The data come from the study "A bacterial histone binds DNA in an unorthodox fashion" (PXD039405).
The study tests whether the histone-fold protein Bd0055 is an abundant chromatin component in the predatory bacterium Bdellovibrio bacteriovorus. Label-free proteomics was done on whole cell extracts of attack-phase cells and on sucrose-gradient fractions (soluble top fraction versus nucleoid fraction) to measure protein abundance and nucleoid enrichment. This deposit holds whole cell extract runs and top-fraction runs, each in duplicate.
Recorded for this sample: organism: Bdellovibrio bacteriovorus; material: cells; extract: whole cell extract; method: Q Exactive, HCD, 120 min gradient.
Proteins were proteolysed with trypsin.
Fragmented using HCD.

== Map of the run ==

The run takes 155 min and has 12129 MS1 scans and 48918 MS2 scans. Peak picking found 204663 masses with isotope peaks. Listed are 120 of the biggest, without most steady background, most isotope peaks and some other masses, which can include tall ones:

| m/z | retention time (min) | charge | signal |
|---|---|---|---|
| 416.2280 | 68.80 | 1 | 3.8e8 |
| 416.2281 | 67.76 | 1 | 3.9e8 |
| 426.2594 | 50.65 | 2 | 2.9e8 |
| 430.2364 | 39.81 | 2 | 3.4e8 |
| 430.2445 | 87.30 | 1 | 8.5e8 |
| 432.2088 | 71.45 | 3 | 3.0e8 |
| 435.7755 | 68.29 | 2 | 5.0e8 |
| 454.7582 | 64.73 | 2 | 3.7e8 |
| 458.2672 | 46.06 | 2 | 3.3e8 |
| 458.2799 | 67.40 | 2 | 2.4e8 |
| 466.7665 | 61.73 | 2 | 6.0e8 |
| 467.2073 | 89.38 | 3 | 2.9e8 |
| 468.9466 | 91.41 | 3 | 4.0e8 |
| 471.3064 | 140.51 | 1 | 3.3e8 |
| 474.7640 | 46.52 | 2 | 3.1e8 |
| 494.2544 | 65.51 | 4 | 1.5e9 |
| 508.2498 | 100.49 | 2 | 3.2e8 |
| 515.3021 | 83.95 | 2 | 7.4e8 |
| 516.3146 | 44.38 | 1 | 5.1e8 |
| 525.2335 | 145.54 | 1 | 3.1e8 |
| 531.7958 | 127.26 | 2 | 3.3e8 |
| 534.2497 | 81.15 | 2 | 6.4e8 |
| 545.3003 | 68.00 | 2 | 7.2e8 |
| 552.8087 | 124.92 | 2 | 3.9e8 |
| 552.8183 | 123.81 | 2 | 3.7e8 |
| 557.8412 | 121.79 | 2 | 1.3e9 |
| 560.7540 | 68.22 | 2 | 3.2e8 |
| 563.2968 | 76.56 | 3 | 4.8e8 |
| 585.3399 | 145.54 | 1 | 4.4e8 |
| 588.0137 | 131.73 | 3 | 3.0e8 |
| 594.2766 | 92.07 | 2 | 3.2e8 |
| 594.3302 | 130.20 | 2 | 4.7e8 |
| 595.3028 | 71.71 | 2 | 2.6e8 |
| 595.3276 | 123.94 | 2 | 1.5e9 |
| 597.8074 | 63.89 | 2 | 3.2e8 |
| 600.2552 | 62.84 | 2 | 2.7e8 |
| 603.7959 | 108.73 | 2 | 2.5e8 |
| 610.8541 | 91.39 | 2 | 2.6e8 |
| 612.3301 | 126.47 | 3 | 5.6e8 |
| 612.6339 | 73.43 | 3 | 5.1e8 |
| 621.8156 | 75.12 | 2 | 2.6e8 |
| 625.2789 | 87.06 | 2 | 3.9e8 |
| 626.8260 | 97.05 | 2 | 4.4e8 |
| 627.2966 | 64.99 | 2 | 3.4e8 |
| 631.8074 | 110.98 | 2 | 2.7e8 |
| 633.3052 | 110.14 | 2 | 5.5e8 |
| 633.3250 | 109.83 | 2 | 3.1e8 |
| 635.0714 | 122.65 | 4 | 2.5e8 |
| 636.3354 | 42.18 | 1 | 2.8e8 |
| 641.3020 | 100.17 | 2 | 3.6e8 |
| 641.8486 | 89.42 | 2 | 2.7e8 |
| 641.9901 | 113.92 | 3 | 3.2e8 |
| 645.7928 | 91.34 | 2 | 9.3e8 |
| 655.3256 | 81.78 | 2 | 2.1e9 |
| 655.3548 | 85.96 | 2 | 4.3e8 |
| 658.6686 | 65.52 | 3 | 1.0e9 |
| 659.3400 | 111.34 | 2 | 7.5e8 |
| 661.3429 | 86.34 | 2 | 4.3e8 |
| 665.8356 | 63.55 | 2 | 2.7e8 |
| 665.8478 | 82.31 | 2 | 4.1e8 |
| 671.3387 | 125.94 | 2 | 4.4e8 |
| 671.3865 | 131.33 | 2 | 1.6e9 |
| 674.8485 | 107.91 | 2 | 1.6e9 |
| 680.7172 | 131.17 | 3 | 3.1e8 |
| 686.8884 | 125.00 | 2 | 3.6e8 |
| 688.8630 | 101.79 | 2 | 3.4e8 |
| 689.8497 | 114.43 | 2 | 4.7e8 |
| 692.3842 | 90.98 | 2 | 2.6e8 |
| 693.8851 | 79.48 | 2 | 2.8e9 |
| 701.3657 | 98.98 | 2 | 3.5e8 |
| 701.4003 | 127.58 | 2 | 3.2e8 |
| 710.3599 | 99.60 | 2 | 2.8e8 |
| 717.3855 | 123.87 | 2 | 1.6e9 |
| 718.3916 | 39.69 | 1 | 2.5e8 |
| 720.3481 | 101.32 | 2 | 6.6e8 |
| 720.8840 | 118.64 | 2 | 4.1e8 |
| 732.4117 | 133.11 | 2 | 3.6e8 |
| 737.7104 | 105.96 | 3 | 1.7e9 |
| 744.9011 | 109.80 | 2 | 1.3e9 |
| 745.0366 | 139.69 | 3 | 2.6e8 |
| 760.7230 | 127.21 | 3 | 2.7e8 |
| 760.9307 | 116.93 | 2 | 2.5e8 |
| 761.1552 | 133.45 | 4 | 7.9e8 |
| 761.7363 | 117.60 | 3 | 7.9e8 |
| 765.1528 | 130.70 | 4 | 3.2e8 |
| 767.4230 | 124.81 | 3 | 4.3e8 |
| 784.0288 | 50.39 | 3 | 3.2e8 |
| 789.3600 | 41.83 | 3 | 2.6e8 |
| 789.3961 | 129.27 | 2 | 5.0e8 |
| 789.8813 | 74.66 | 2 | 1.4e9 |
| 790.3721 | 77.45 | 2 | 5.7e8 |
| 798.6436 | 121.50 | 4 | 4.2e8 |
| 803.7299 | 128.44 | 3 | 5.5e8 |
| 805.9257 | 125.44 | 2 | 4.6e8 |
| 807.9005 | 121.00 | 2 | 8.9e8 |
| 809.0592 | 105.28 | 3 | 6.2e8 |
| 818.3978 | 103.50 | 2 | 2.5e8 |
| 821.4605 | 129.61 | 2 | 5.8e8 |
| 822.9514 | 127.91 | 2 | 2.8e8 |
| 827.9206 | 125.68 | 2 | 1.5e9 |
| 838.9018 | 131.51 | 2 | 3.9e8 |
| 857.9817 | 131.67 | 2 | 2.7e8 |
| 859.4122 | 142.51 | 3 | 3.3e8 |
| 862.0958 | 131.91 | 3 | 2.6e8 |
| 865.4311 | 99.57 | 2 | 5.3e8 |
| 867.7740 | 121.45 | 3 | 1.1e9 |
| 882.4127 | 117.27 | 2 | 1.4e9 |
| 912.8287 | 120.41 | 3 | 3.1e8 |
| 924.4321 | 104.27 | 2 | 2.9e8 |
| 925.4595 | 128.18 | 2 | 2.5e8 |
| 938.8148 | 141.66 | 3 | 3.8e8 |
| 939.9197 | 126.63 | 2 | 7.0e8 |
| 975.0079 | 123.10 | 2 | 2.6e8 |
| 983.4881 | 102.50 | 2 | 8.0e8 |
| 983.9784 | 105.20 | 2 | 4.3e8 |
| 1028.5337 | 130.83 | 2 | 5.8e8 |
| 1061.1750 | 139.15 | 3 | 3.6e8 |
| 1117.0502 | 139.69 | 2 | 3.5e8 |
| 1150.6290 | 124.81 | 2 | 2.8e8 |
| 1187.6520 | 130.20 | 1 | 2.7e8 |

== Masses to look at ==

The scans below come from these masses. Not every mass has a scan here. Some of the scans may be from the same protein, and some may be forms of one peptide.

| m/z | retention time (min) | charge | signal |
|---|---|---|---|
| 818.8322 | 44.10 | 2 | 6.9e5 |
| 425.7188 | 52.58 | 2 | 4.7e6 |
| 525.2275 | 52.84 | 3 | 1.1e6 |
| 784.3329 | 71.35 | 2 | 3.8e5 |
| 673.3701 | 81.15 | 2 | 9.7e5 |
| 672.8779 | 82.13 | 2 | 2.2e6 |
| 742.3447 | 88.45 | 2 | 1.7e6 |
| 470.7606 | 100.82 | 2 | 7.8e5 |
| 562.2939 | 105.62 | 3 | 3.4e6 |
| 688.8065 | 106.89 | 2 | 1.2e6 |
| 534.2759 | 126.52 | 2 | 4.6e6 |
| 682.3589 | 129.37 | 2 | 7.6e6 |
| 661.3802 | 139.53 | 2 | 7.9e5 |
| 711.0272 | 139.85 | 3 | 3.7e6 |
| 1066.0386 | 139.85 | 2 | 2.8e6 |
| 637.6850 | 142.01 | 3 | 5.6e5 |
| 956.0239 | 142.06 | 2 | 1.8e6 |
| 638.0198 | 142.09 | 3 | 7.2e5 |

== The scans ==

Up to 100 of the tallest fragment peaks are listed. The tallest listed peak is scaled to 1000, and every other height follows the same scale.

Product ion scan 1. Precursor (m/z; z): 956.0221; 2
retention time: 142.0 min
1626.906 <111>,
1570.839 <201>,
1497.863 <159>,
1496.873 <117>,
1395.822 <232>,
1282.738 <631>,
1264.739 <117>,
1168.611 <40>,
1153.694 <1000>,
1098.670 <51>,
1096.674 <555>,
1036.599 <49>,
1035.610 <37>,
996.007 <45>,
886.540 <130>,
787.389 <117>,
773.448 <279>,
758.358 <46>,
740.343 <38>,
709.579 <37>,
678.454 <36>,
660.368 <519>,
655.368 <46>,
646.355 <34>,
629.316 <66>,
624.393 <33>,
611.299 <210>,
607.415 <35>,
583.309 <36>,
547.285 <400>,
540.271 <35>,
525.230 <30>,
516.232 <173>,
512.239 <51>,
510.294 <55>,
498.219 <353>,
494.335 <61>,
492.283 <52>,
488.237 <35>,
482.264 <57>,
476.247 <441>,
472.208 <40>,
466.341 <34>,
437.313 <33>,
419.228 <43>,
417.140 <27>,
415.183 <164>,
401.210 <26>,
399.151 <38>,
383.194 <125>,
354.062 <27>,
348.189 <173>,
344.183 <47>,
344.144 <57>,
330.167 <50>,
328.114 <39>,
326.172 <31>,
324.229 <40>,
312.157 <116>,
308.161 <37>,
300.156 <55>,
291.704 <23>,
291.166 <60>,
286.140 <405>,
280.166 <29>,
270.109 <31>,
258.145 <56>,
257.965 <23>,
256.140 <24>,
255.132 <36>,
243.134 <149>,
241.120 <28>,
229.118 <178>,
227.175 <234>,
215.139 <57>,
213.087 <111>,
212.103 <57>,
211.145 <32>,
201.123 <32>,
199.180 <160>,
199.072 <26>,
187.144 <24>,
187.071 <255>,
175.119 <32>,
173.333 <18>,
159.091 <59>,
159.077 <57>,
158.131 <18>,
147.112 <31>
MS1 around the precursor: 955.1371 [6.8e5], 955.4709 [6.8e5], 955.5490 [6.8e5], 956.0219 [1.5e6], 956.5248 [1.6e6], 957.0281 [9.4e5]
Peptide call: DAVETLEGPLLILAGAGSGK, 0.99
Ion assignments:
m/z 147.112: y1
m/z 159.077: a2
m/z 187.071: b2
m/z 187.144: internal-TL-CO
m/z 199.180: internal-LL-CO
m/z 201.123: internal-VE-CO
m/z 211.145: internal-PL
m/z 215.139: internal-TL
m/z 227.175: internal-LL
m/z 229.118: internal-VE
m/z 243.134: internal-LE
m/z 258.145: a3
m/z 286.140: b3
m/z 291.166: y3
m/z 300.156: internal-AVE
m/z 312.157: internal-VET-H2O
m/z 324.229: internal-PLL
m/z 326.172: internal-ETL-H2O
m/z 330.167: internal-VET
m/z 344.183: internal-ETL
m/z 348.189: y4
m/z 415.183: b4
m/z 419.228: y5
m/z 437.313: internal-PLLI
m/z 476.247: y6
m/z 488.237: a5
m/z 498.219: b5-H2O
m/z 516.232: b5
m/z 547.285: y7
m/z 611.299: b6-H2O
m/z 629.316: b6
m/z 660.368: y8
m/z 740.343: b7-H2O
m/z 758.358: b7
m/z 773.448: y9
m/z 886.540: y10
m/z 1096.674: y12
m/z 1153.694: y13
m/z 1282.738: y14
m/z 1395.822: y15
m/z 1496.873: y16

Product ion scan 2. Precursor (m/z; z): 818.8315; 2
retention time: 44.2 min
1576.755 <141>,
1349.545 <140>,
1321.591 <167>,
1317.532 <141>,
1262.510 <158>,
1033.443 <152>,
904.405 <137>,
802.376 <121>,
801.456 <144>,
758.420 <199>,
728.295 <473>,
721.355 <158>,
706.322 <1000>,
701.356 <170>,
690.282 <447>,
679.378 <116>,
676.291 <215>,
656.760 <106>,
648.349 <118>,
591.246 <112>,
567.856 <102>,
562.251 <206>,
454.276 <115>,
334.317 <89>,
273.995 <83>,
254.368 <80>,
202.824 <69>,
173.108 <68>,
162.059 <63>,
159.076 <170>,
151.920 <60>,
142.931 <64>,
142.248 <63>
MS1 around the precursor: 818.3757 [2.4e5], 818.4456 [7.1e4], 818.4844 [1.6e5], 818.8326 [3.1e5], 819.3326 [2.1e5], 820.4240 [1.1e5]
Peptide call: SAESDNEQDVEEER, 0.90
Ion assignments:
m/z 159.076: b2
m/z 562.251: y4
m/z 904.405: y7
m/z 1033.443: y8
m/z 1262.510: y10
m/z 1349.545: y11

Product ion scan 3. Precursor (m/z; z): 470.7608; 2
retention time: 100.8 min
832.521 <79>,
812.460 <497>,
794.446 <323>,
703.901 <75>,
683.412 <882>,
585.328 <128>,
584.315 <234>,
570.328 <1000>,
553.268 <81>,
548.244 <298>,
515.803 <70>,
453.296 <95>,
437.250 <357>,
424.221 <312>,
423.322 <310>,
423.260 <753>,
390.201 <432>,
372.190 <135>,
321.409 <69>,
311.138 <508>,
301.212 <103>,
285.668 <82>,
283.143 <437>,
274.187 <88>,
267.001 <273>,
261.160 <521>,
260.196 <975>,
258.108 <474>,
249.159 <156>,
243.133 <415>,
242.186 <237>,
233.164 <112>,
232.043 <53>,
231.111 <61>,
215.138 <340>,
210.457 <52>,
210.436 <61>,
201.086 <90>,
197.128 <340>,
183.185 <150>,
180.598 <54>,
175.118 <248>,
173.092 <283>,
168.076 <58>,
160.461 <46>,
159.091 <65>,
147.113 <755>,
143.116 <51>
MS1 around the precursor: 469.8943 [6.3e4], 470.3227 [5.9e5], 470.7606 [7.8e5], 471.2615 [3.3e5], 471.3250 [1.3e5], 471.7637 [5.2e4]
Peptide call: GAELFYLK, 0.95
Ion assignments:
m/z 147.113: y1
m/z 173.092: internal-AE-CO
m/z 201.086: internal-AE
m/z 215.138: internal-EL-CO
m/z 233.164: internal-LF-CO
m/z 242.186: y2-H2O
m/z 243.133: internal-EL
m/z 258.108: b3
m/z 260.196: y2
m/z 261.160: internal-LF
m/z 283.143: internal-FY-CO
m/z 285.668: y4++
m/z 311.138: internal-FY
m/z 372.190: internal-ELF-H2O
m/z 390.201: internal-ELF
m/z 423.260: y3
m/z 424.221: internal-LFY
m/z 553.268: internal-ELFY
m/z 570.328: y4
m/z 683.412: y5
m/z 794.446: y6-H2O
m/z 812.460: y6

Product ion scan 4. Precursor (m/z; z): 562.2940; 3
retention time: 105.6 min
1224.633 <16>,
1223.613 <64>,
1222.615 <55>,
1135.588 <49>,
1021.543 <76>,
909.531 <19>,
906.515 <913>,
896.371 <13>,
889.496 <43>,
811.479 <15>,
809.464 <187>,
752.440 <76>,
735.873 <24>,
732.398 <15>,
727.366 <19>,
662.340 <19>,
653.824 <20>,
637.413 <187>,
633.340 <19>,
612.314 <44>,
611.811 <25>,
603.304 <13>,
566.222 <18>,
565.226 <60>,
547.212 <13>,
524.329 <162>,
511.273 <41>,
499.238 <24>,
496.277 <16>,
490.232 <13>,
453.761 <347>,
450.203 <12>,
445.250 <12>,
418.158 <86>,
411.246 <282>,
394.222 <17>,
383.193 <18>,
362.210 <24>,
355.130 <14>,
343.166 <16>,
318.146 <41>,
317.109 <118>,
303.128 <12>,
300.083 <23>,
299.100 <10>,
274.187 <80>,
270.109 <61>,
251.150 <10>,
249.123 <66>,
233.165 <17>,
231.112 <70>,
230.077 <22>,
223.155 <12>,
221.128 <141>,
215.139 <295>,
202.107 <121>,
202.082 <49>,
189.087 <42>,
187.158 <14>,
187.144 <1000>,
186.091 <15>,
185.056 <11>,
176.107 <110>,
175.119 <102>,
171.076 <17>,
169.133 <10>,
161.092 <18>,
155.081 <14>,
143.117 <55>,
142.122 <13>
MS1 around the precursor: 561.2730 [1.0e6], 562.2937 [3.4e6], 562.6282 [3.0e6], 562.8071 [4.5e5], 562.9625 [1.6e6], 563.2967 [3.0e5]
Peptide call: TLFTSNDPGDLIHVR, 0.99
Ion assignments:
m/z 155.081: internal-PG
m/z 161.092: internal-TS-CO
m/z 171.076: internal-TS-H2O
m/z 175.119: y1
m/z 187.144: a2
m/z 189.087: internal-TS
m/z 202.082: internal-SN
m/z 215.139: b2
m/z 221.128: internal-FT-CO
m/z 223.155: internal-IH-CO
m/z 230.077: internal-ND
m/z 231.112: internal-FT-H2O
m/z 249.123: internal-FT
m/z 251.150: internal-IH
m/z 270.109: internal-DPG
m/z 274.187: y2
m/z 299.100: internal-SND-H2O
m/z 303.128: internal-TSN
m/z 317.109: internal-SND
m/z 362.210: b3
m/z 383.193: internal-PGDL
m/z 394.222: y3-NH3
m/z 411.246: y3
m/z 418.158: internal-TSND
m/z 453.761: y8++
m/z 496.277: internal-PGDLI
m/z 511.273: y9++
m/z 524.329: y4
m/z 603.304: y11-NH3++
m/z 611.811: y11++
m/z 637.413: y5
m/z 653.824: y12-NH3++
m/z 662.340: y12++
m/z 735.873: y13++
m/z 752.440: y6
m/z 809.464: y7
m/z 889.496: y8-NH3
m/z 906.515: y8
m/z 1021.543: y9
m/z 1135.588: y10
m/z 1222.615: y11
m/z 1223.613: y11 13C

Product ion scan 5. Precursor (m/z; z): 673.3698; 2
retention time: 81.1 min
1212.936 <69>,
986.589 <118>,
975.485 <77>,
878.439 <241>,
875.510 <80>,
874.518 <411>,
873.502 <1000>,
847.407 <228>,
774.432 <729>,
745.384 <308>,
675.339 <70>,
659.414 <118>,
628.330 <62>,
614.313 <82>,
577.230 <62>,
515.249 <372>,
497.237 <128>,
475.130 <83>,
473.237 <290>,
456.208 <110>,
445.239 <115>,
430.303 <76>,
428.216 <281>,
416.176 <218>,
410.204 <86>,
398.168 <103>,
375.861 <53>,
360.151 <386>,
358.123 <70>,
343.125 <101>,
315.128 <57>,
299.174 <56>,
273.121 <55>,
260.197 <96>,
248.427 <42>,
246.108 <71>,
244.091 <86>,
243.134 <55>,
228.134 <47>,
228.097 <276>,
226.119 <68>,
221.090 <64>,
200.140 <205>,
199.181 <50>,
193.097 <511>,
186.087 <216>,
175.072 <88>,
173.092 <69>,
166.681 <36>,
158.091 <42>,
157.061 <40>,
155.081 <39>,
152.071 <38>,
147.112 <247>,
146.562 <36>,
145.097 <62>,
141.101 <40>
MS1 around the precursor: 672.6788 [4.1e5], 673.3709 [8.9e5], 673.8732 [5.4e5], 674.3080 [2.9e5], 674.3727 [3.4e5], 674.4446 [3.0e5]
Peptide call: SSANIVN(deam)GATAVIK, 0.99
Ion assignments:
m/z 145.097: internal-AT-CO
m/z 147.112: y1
m/z 155.081: internal-AT-H2O
m/z 157.061: b2-H2O
m/z 158.091: internal-AN-CO
m/z 173.092: internal-AT
m/z 175.072: b2
m/z 186.087: internal-AN
m/z 200.140: internal-NI-CO
m/z 228.097: b3-H2O
m/z 228.134: internal-NI
m/z 244.091: internal-N(deam)GA
m/z 246.108: b3
m/z 260.197: y2
m/z 273.121: internal-SAN
m/z 299.174: internal-ANI
m/z 343.125: b4-NH3
m/z 360.151: b4
m/z 430.303: y4
m/z 445.239: a5
m/z 456.208: b5-NH3
m/z 473.237: b5
m/z 659.414: y7
m/z 774.432: y8
m/z 873.502: y9
m/z 986.589: y10

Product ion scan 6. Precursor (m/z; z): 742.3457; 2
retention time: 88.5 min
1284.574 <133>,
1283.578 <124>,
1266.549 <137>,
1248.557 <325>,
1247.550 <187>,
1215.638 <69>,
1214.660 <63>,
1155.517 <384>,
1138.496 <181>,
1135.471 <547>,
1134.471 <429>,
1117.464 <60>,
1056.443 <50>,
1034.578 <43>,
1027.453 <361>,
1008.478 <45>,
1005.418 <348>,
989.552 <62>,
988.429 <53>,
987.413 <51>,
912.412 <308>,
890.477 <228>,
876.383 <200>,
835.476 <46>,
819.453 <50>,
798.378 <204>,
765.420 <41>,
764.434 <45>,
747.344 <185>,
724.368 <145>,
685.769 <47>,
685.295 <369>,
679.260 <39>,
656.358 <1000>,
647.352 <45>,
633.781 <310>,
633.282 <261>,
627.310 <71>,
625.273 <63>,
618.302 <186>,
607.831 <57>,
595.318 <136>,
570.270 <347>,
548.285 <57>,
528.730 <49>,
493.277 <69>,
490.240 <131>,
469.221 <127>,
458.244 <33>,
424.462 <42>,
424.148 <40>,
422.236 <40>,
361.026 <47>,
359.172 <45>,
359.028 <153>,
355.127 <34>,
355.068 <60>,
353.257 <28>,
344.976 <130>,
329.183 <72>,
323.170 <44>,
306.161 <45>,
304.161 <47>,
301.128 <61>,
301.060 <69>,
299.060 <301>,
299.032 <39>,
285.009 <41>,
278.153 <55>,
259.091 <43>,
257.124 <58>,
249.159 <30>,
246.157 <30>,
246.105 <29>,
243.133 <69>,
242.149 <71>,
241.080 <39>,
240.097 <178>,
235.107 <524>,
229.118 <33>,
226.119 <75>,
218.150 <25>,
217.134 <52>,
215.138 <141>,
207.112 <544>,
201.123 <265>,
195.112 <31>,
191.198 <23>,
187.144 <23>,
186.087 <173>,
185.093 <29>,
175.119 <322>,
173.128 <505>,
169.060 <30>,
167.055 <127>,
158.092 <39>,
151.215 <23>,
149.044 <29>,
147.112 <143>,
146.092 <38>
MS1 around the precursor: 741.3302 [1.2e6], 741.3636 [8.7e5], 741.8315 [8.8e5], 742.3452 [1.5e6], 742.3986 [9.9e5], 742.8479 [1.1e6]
Peptide call: SLQQDNLDTYMR, 0.99
Ion assignments:
m/z 158.092: y1-NH3
m/z 173.128: a2
m/z 175.119: y1
m/z 201.123: b2
m/z 306.161: y2
m/z 329.183: b3
m/z 469.221: y3
m/z 570.270: y4
m/z 633.282: y10-H2O++
m/z 633.781: y10-NH3++
m/z 685.295: y5
m/z 798.378: y6
m/z 912.412: y7
m/z 1027.453: y8
m/z 1138.496: y9-NH3
m/z 1155.517: y9
m/z 1266.549: y10-NH3
m/z 1283.578: y10
m/z 1284.574: y10 13C
Probable co-eluting peptide: AYLEEEEQWER, 2+, precursor 741.33. Ions: b2 235.107, y2 304.161, y3 490.240, y4 618.302, y5 747.344, y6 876.383, y8 1134.471, y9 1247.550

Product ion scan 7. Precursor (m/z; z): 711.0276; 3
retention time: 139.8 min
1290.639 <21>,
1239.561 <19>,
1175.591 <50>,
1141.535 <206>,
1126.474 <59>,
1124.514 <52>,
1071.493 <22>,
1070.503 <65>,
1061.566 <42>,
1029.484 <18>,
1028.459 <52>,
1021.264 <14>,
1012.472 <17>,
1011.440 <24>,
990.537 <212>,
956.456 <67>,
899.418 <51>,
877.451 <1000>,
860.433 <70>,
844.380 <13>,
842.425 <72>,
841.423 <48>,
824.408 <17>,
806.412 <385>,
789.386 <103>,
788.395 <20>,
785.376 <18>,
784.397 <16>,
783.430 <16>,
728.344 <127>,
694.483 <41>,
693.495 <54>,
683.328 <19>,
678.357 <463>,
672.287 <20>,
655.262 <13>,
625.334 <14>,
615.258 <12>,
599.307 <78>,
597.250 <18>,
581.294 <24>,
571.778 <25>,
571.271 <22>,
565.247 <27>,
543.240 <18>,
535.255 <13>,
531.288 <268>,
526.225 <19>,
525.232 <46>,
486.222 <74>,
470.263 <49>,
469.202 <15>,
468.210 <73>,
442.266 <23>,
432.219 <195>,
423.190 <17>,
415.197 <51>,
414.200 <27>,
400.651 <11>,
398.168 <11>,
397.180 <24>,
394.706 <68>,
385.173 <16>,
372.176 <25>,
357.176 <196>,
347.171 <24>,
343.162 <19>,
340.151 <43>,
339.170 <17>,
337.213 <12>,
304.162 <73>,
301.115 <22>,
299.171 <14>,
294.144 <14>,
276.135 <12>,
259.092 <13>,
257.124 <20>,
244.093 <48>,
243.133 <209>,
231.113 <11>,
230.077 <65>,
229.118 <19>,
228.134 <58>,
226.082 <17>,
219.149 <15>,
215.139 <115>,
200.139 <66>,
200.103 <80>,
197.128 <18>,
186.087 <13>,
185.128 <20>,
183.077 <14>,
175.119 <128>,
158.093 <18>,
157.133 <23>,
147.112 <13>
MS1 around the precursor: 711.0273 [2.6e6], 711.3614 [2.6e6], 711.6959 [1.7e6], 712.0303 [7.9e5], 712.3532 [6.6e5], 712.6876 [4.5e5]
Peptide call: IENLEELDNAIAQFVQER, 0.99
Ion assignments:
m/z 157.133: internal-AI-CO
m/z 158.093: y1-NH3
m/z 175.119: y1
m/z 185.128: internal-AI
m/z 186.087: internal-NA
m/z 200.103: internal-AQ
m/z 200.139: internal-NL-CO
m/z 215.139: a2
m/z 226.082: internal-EN-H2O
m/z 228.134: internal-NL
m/z 229.118: internal-LD
m/z 230.077: internal-DN
m/z 243.133: b2
m/z 244.093: internal-EN
m/z 259.092: internal-EE
m/z 276.135: internal-QF
m/z 299.171: internal-NAI
m/z 301.115: internal-DNA
m/z 304.162: y2
m/z 339.170: b3-H2O
m/z 340.151: b3-NH3
m/z 343.162: internal-LDN
m/z 347.171: internal-AQF
m/z 357.176: b3
m/z 372.176: internal-LEE
m/z 394.706: y6-H2O++
m/z 414.200: internal-LDNA
m/z 415.197: y3-NH3
m/z 432.219: y3
m/z 442.266: a4
m/z 470.263: b4
m/z 486.222: internal-ENLE
m/z 531.288: y4
m/z 581.294: b5-H2O
m/z 599.307: b5
m/z 678.357: y5
m/z 728.344: b6
m/z 788.395: y6-H2O
m/z 789.386: y6-NH3
m/z 806.412: y6
m/z 824.408: b7-NH3
m/z 841.423: b7
m/z 860.433: y7-NH3
m/z 877.451: y7
m/z 956.456: b8
m/z 990.537: y8
m/z 1061.566: y9
m/z 1070.503: b9
m/z 1124.514: b10-NH3
m/z 1141.535: b10
m/z 1290.639: y11

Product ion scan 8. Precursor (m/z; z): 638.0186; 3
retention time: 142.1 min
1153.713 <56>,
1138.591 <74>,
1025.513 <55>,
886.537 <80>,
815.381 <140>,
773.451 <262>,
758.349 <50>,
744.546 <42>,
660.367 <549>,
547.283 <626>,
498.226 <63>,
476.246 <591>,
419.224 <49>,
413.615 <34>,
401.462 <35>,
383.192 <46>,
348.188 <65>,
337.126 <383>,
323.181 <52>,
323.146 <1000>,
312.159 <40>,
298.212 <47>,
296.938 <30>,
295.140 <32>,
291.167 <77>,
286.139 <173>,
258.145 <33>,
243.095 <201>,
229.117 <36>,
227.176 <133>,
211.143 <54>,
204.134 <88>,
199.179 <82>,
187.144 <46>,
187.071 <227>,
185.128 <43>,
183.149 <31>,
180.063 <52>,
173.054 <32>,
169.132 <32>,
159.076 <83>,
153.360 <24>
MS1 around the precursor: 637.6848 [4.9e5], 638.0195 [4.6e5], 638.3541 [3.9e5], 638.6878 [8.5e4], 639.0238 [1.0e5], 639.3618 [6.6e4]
Peptide call: DAVETLEGPLLILAGAGSGK picked at isotope +1, 0.99
Ion assignments:
m/z 159.076: a2
m/z 183.149: internal-PL-CO
m/z 185.128: internal-LA
m/z 187.071: b2
m/z 199.179: internal-LL-CO
m/z 204.134: y2
m/z 211.143: internal-PL
m/z 227.176: internal-LL
m/z 229.117: internal-VE
m/z 258.145: a3
m/z 286.139: b3
m/z 291.167: y3
m/z 298.212: internal-ILA
m/z 348.188: y4
m/z 419.224: y5
m/z 476.246: y6
m/z 498.226: b5-H2O
m/z 547.283: y7
m/z 660.367: y8
m/z 758.349: b7
m/z 773.451: y9
m/z 815.381: b8
m/z 886.537: y10
m/z 1025.513: b10
m/z 1138.591: b11

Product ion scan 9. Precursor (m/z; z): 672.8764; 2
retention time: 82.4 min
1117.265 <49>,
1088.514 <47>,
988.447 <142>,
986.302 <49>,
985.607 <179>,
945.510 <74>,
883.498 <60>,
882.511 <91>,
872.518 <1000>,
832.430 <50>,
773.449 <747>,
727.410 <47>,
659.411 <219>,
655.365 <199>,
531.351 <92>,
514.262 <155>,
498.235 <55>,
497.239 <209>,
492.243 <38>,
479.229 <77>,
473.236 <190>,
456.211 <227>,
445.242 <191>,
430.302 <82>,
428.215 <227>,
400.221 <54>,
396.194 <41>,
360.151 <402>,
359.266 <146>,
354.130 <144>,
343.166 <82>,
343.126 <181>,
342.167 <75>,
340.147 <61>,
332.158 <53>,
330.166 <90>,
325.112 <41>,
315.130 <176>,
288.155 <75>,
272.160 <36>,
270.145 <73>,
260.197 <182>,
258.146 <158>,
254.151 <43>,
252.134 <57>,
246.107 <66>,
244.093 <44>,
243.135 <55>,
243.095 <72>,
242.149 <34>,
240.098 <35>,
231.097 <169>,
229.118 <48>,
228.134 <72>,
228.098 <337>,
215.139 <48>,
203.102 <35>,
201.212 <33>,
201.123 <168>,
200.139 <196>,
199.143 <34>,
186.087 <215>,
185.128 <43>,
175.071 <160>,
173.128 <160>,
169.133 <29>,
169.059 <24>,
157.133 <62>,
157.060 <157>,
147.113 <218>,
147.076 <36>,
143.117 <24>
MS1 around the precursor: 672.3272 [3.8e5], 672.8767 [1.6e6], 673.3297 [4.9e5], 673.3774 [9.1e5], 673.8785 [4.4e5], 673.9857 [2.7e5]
Compared with scan 5, this peptide measures about 0.99 Da lighter. Recurring here: that scan's b2, b3, b4, b5, y1, y2, y4 and y7. Shifted by that mass: scan 5's y8 to 773.449, y9 to 872.518, y10 to 985.607.
Peptide call: SSANIVNGATAVIK, 0.99
Ion assignments:
m/z 147.076: a2
m/z 147.113: y1
m/z 157.060: b2-H2O
m/z 175.071: b2
m/z 186.087: internal-AN
m/z 200.139: internal-NI-CO
m/z 228.098: b3-H2O
m/z 228.134: internal-NI
m/z 246.107: b3
m/z 254.151: internal-TAV-H2O
m/z 260.197: y2
m/z 272.160: internal-TAV
m/z 332.158: a4
m/z 343.126: b4-NH3
m/z 359.266: y3
m/z 360.151: b4
m/z 430.302: y4
m/z 445.242: a5
m/z 456.211: b5-NH3
m/z 473.236: b5
m/z 531.351: y5
m/z 659.411: y7
m/z 773.449: y8
m/z 872.518: y9
m/z 985.607: y10

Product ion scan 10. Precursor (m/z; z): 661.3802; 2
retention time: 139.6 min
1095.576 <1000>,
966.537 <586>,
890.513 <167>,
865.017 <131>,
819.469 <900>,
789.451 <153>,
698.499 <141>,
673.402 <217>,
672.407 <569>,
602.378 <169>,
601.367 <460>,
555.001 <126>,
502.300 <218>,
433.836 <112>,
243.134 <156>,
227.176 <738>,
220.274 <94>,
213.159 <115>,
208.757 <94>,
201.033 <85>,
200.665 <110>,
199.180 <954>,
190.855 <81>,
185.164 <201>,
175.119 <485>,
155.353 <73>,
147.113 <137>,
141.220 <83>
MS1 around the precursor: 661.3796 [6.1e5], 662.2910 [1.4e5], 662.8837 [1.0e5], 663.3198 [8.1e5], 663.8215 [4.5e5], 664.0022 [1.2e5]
Peptide call: LLEFFAVVLDR, 0.99
Ion assignments:
m/z 175.119: y1
m/z 185.164: internal-VL-CO
m/z 199.180: a2
m/z 213.159: internal-VL
m/z 227.176: b2
m/z 243.134: internal-LE
m/z 502.300: y4
m/z 601.367: y5
m/z 672.407: y6
m/z 819.469: y7
m/z 966.537: y8
m/z 1095.576: y9

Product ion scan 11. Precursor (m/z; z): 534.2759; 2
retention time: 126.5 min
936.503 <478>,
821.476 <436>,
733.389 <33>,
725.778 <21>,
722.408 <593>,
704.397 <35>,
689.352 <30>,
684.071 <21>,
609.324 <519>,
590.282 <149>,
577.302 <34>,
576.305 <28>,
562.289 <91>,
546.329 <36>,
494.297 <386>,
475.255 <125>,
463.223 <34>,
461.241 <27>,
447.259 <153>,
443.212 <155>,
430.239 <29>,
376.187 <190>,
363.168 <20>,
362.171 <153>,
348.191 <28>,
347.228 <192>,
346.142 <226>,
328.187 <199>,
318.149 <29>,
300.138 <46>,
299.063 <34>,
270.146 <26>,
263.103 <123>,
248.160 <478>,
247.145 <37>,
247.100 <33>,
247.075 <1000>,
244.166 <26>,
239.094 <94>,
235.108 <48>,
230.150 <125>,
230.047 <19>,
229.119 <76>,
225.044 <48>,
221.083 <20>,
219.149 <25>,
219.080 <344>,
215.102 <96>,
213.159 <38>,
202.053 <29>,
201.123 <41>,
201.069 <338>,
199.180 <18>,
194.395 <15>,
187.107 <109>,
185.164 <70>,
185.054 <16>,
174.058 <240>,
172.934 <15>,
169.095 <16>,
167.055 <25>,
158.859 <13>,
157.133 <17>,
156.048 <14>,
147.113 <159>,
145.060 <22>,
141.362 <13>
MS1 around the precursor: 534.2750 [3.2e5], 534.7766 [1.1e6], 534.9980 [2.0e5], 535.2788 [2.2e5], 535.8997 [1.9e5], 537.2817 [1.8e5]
Peptide call: MDVLDFVTK, 0.99
Ion assignments:
m/z 147.113: y1
m/z 185.164: internal-VL-CO
m/z 187.107: internal-DV-CO
m/z 201.123: internal-VT
m/z 213.159: internal-VL
m/z 215.102: internal-DV
m/z 219.080: a2
m/z 219.149: internal-FV-CO
m/z 229.119: internal-LD
m/z 230.150: y2-H2O
m/z 235.108: internal-DF-CO
m/z 247.075: b2
m/z 247.145: internal-FV
m/z 248.160: y2
m/z 263.103: internal-DF
m/z 318.149: a3
m/z 328.187: internal-DVL
m/z 346.142: b3
m/z 347.228: y3
m/z 348.191: internal-FVT
m/z 362.171: internal-DFV
m/z 376.187: internal-LDF
m/z 443.212: internal-DVLD
m/z 475.255: internal-VLDF
m/z 494.297: y4
m/z 609.324: y5
m/z 704.397: y6-H2O
m/z 722.408: y6
m/z 821.476: y7
m/z 936.503: y8

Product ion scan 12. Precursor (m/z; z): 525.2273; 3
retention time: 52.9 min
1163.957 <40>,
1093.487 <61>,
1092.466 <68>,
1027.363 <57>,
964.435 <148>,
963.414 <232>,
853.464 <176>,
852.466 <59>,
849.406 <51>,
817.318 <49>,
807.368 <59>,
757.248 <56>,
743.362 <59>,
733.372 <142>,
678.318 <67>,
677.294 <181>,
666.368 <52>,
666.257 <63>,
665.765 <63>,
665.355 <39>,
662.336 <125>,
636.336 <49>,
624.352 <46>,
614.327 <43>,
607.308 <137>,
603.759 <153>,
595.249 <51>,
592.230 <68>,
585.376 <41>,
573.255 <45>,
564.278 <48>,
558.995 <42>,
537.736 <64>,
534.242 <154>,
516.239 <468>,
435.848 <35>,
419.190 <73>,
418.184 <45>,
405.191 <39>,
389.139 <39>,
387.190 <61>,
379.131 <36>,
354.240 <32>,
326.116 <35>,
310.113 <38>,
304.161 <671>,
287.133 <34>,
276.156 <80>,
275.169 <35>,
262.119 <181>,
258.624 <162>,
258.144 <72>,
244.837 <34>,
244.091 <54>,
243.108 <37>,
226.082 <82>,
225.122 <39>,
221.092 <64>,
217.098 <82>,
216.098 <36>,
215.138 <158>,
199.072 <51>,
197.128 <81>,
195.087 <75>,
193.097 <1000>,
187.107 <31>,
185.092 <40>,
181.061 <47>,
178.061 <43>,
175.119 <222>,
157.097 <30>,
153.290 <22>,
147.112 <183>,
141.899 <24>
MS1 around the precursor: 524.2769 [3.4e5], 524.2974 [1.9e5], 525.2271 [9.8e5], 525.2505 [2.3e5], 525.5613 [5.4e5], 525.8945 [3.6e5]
Peptide call: GYFNEDDAKEEEK, 0.99
Ion assignments:
m/z 147.112: y1
m/z 193.097: a2
m/z 216.098: internal-NE-CO
m/z 221.092: b2
m/z 226.082: internal-NE-H2O
m/z 244.091: internal-NE
m/z 258.144: y2-H2O
m/z 262.119: internal-FN
m/z 276.156: y2
m/z 387.190: y3-H2O
m/z 534.242: y4
m/z 537.736: y9-H2O++
m/z 595.249: y10-NH3++
m/z 603.759: y10++
m/z 662.336: y5
m/z 677.294: y11++
m/z 733.372: y6
m/z 963.414: y8
m/z 1092.466: y9

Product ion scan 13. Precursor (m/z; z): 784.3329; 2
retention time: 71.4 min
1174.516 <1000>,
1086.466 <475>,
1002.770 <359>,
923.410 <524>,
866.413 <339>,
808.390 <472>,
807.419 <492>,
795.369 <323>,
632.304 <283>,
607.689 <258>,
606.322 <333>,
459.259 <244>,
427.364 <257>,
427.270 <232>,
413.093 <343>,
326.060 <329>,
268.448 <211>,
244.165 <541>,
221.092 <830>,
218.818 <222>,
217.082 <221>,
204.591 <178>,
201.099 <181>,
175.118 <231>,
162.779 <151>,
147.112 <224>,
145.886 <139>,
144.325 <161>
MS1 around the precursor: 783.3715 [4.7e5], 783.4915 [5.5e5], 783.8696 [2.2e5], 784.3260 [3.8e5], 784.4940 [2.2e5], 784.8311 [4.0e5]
Peptide call: YGSSSYDSDFGGTPK, 0.99
Ion assignments:
m/z 147.112: y1
m/z 221.092: b2
m/z 244.165: y2
m/z 459.259: y5
m/z 606.322: y6
m/z 808.390: y8
m/z 923.410: y9
m/z 1086.466: y10

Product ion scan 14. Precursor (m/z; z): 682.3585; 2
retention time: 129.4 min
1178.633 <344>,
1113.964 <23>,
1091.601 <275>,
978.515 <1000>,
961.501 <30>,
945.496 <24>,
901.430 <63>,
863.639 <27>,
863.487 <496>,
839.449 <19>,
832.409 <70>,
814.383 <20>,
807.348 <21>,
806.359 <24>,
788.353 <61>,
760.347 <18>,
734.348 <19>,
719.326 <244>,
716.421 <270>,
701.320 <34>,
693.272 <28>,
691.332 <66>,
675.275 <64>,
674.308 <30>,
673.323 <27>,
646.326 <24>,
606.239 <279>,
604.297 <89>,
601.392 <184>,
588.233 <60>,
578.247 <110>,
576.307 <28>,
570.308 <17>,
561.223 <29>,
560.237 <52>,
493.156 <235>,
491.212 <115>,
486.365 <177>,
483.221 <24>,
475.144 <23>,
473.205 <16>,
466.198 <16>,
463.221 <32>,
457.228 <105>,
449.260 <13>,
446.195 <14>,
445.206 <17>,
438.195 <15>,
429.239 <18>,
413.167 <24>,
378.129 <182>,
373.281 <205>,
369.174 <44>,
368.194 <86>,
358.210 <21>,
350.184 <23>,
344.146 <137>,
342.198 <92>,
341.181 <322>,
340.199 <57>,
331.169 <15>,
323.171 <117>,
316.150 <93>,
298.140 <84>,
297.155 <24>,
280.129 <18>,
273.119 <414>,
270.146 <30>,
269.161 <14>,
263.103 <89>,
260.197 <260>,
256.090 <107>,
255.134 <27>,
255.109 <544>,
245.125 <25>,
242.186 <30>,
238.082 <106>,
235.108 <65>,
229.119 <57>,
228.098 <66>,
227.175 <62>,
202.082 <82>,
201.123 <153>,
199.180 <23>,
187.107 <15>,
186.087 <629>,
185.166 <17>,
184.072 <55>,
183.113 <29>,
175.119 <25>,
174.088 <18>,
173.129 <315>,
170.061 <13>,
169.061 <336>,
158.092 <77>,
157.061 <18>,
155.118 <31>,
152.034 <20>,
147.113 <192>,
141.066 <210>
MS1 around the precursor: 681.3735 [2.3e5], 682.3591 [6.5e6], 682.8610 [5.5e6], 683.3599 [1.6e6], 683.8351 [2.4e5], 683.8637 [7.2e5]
Peptide call: ANSLDFDDLLLK, 0.99
Ion assignments:
m/z 147.113: y1
m/z 158.092: a2
m/z 169.061: b2-NH3
m/z 173.129: internal-SL-CO
m/z 174.088: internal-NS-CO
m/z 183.113: internal-SL-H2O
m/z 184.072: internal-NS-H2O
m/z 186.087: b2
m/z 199.180: internal-LL-CO
m/z 201.123: internal-SL
m/z 202.082: internal-NS
m/z 227.175: internal-LL
m/z 229.119: internal-LD
m/z 235.108: internal-DF-CO
m/z 242.186: y2-H2O
m/z 245.125: a3
m/z 255.109: b3-H2O
m/z 256.090: b3-NH3
m/z 260.197: y2
m/z 263.103: internal-DF
m/z 273.119: b3
m/z 298.140: internal-SLD-H2O
m/z 316.150: internal-SLD
m/z 344.146: internal-DDL
m/z 368.194: b4-H2O
m/z 369.174: b4-NH3
m/z 373.281: y3
m/z 378.129: internal-DFD
m/z 457.228: internal-DDLL
m/z 463.221: internal-SLDF
m/z 483.221: b5-H2O
m/z 486.365: y4
m/z 491.212: internal-LDFD
m/z 493.156: internal-DFDD
m/z 601.392: y5
m/z 716.421: y6
m/z 863.487: y7
m/z 978.515: y8
m/z 1091.601: y9
m/z 1178.633: y10

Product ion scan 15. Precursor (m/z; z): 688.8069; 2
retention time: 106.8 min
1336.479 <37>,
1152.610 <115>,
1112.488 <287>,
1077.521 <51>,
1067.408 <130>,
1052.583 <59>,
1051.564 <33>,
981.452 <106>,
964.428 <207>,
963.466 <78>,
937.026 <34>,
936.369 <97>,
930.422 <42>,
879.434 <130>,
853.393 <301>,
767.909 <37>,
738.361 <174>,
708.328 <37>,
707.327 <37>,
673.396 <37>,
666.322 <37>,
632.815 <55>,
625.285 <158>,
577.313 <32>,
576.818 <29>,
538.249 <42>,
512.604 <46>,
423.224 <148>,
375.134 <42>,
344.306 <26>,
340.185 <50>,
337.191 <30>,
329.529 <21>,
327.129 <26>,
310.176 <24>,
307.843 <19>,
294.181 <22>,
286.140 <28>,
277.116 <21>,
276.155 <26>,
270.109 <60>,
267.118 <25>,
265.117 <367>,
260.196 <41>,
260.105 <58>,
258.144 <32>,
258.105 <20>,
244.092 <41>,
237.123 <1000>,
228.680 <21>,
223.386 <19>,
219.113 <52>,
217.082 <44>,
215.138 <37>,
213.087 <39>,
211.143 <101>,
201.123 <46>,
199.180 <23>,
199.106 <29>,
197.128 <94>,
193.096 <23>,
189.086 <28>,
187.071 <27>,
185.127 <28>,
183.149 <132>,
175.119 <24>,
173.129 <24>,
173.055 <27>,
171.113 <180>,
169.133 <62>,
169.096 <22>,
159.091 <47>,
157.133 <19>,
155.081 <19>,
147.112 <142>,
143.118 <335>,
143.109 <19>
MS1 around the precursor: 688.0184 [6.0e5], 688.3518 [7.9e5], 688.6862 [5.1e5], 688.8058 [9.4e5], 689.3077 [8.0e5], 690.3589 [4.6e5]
Peptide call: TYMQDLSDFEK, 0.99
Ion assignments:
m/z 147.112: y1
m/z 173.129: internal-LS-CO
m/z 201.123: internal-LS
m/z 237.123: a2
m/z 244.092: internal-QD
m/z 258.144: y2-H2O
m/z 260.105: internal-MQ
m/z 265.117: b2
m/z 276.155: y2
m/z 277.116: internal-FE
m/z 375.134: internal-MQD
m/z 423.224: y3
m/z 538.249: y4
m/z 625.285: y5
m/z 738.361: y6
m/z 853.393: y7
m/z 936.369: b8-H2O
m/z 964.428: y8-NH3
m/z 981.452: y8
m/z 1112.488: y9

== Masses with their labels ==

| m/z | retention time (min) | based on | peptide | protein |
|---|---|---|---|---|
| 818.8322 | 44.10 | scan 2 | SAESDNEQDVEEER | pcrA |
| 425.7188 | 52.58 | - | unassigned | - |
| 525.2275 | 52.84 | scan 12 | GYFNEDDAKEEEK | Putative aminopeptidase (Q6MPT6) |
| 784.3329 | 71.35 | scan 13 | YGSSSYDSDFGGTPK | pcrA |
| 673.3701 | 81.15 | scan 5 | SSANIVN(deam)GATAVIK | pcrA |
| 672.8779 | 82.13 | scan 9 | SSANIVNGATAVIK | pcrA |
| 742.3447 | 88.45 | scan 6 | SLQQDNLDTYMR | Putative aminopeptidase (Q6MPT6) |
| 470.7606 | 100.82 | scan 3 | GAELFYLK | Putative aminopeptidase (Q6MPT6) |
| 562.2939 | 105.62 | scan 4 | TLFTSNDPGDLIHVR | pcrA |
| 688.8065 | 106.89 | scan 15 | TYMQDLSDFEK | Putative aminopeptidase (Q6MPT6) |
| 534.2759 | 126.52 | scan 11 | MDVLDFVTK | pcrA |
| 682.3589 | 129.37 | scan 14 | ANSLDFDDLLLK | pcrA |
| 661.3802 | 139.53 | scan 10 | LLEFFAVVLDR | pcrA |
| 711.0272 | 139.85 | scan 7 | IENLEELDNAIAQFVQER | pcrA |
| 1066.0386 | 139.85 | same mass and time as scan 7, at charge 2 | IENLEELDNAIAQFVQER | pcrA |
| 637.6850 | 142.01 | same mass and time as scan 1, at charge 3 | DAVETLEGPLLILAGAGSGK | pcrA |
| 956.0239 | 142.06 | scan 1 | DAVETLEGPLLILAGAGSGK | pcrA |
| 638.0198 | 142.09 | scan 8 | DAVETLEGPLLILAGAGSGK picked at isotope +1 | pcrA |

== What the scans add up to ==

- Scans 1, 2, 4, 5, 7, 8, 9, 10, 11, 13 and 14: 9 peptides of DNA 3'-5' helicase (pcrA, Q6MI36). These scans cover residues 1-9, 17-36, 190-201, 291-304, 313-327, 484-494, 513-530, 590-603 and 663-677 of its 762 residues.
- Scans 3, 6, 12 and 15: 4 peptides of Putative aminopeptidase (Bd0755, Q6MPT6). These scans cover residues 120-144, 204-211 and 303-313 of its 349 residues.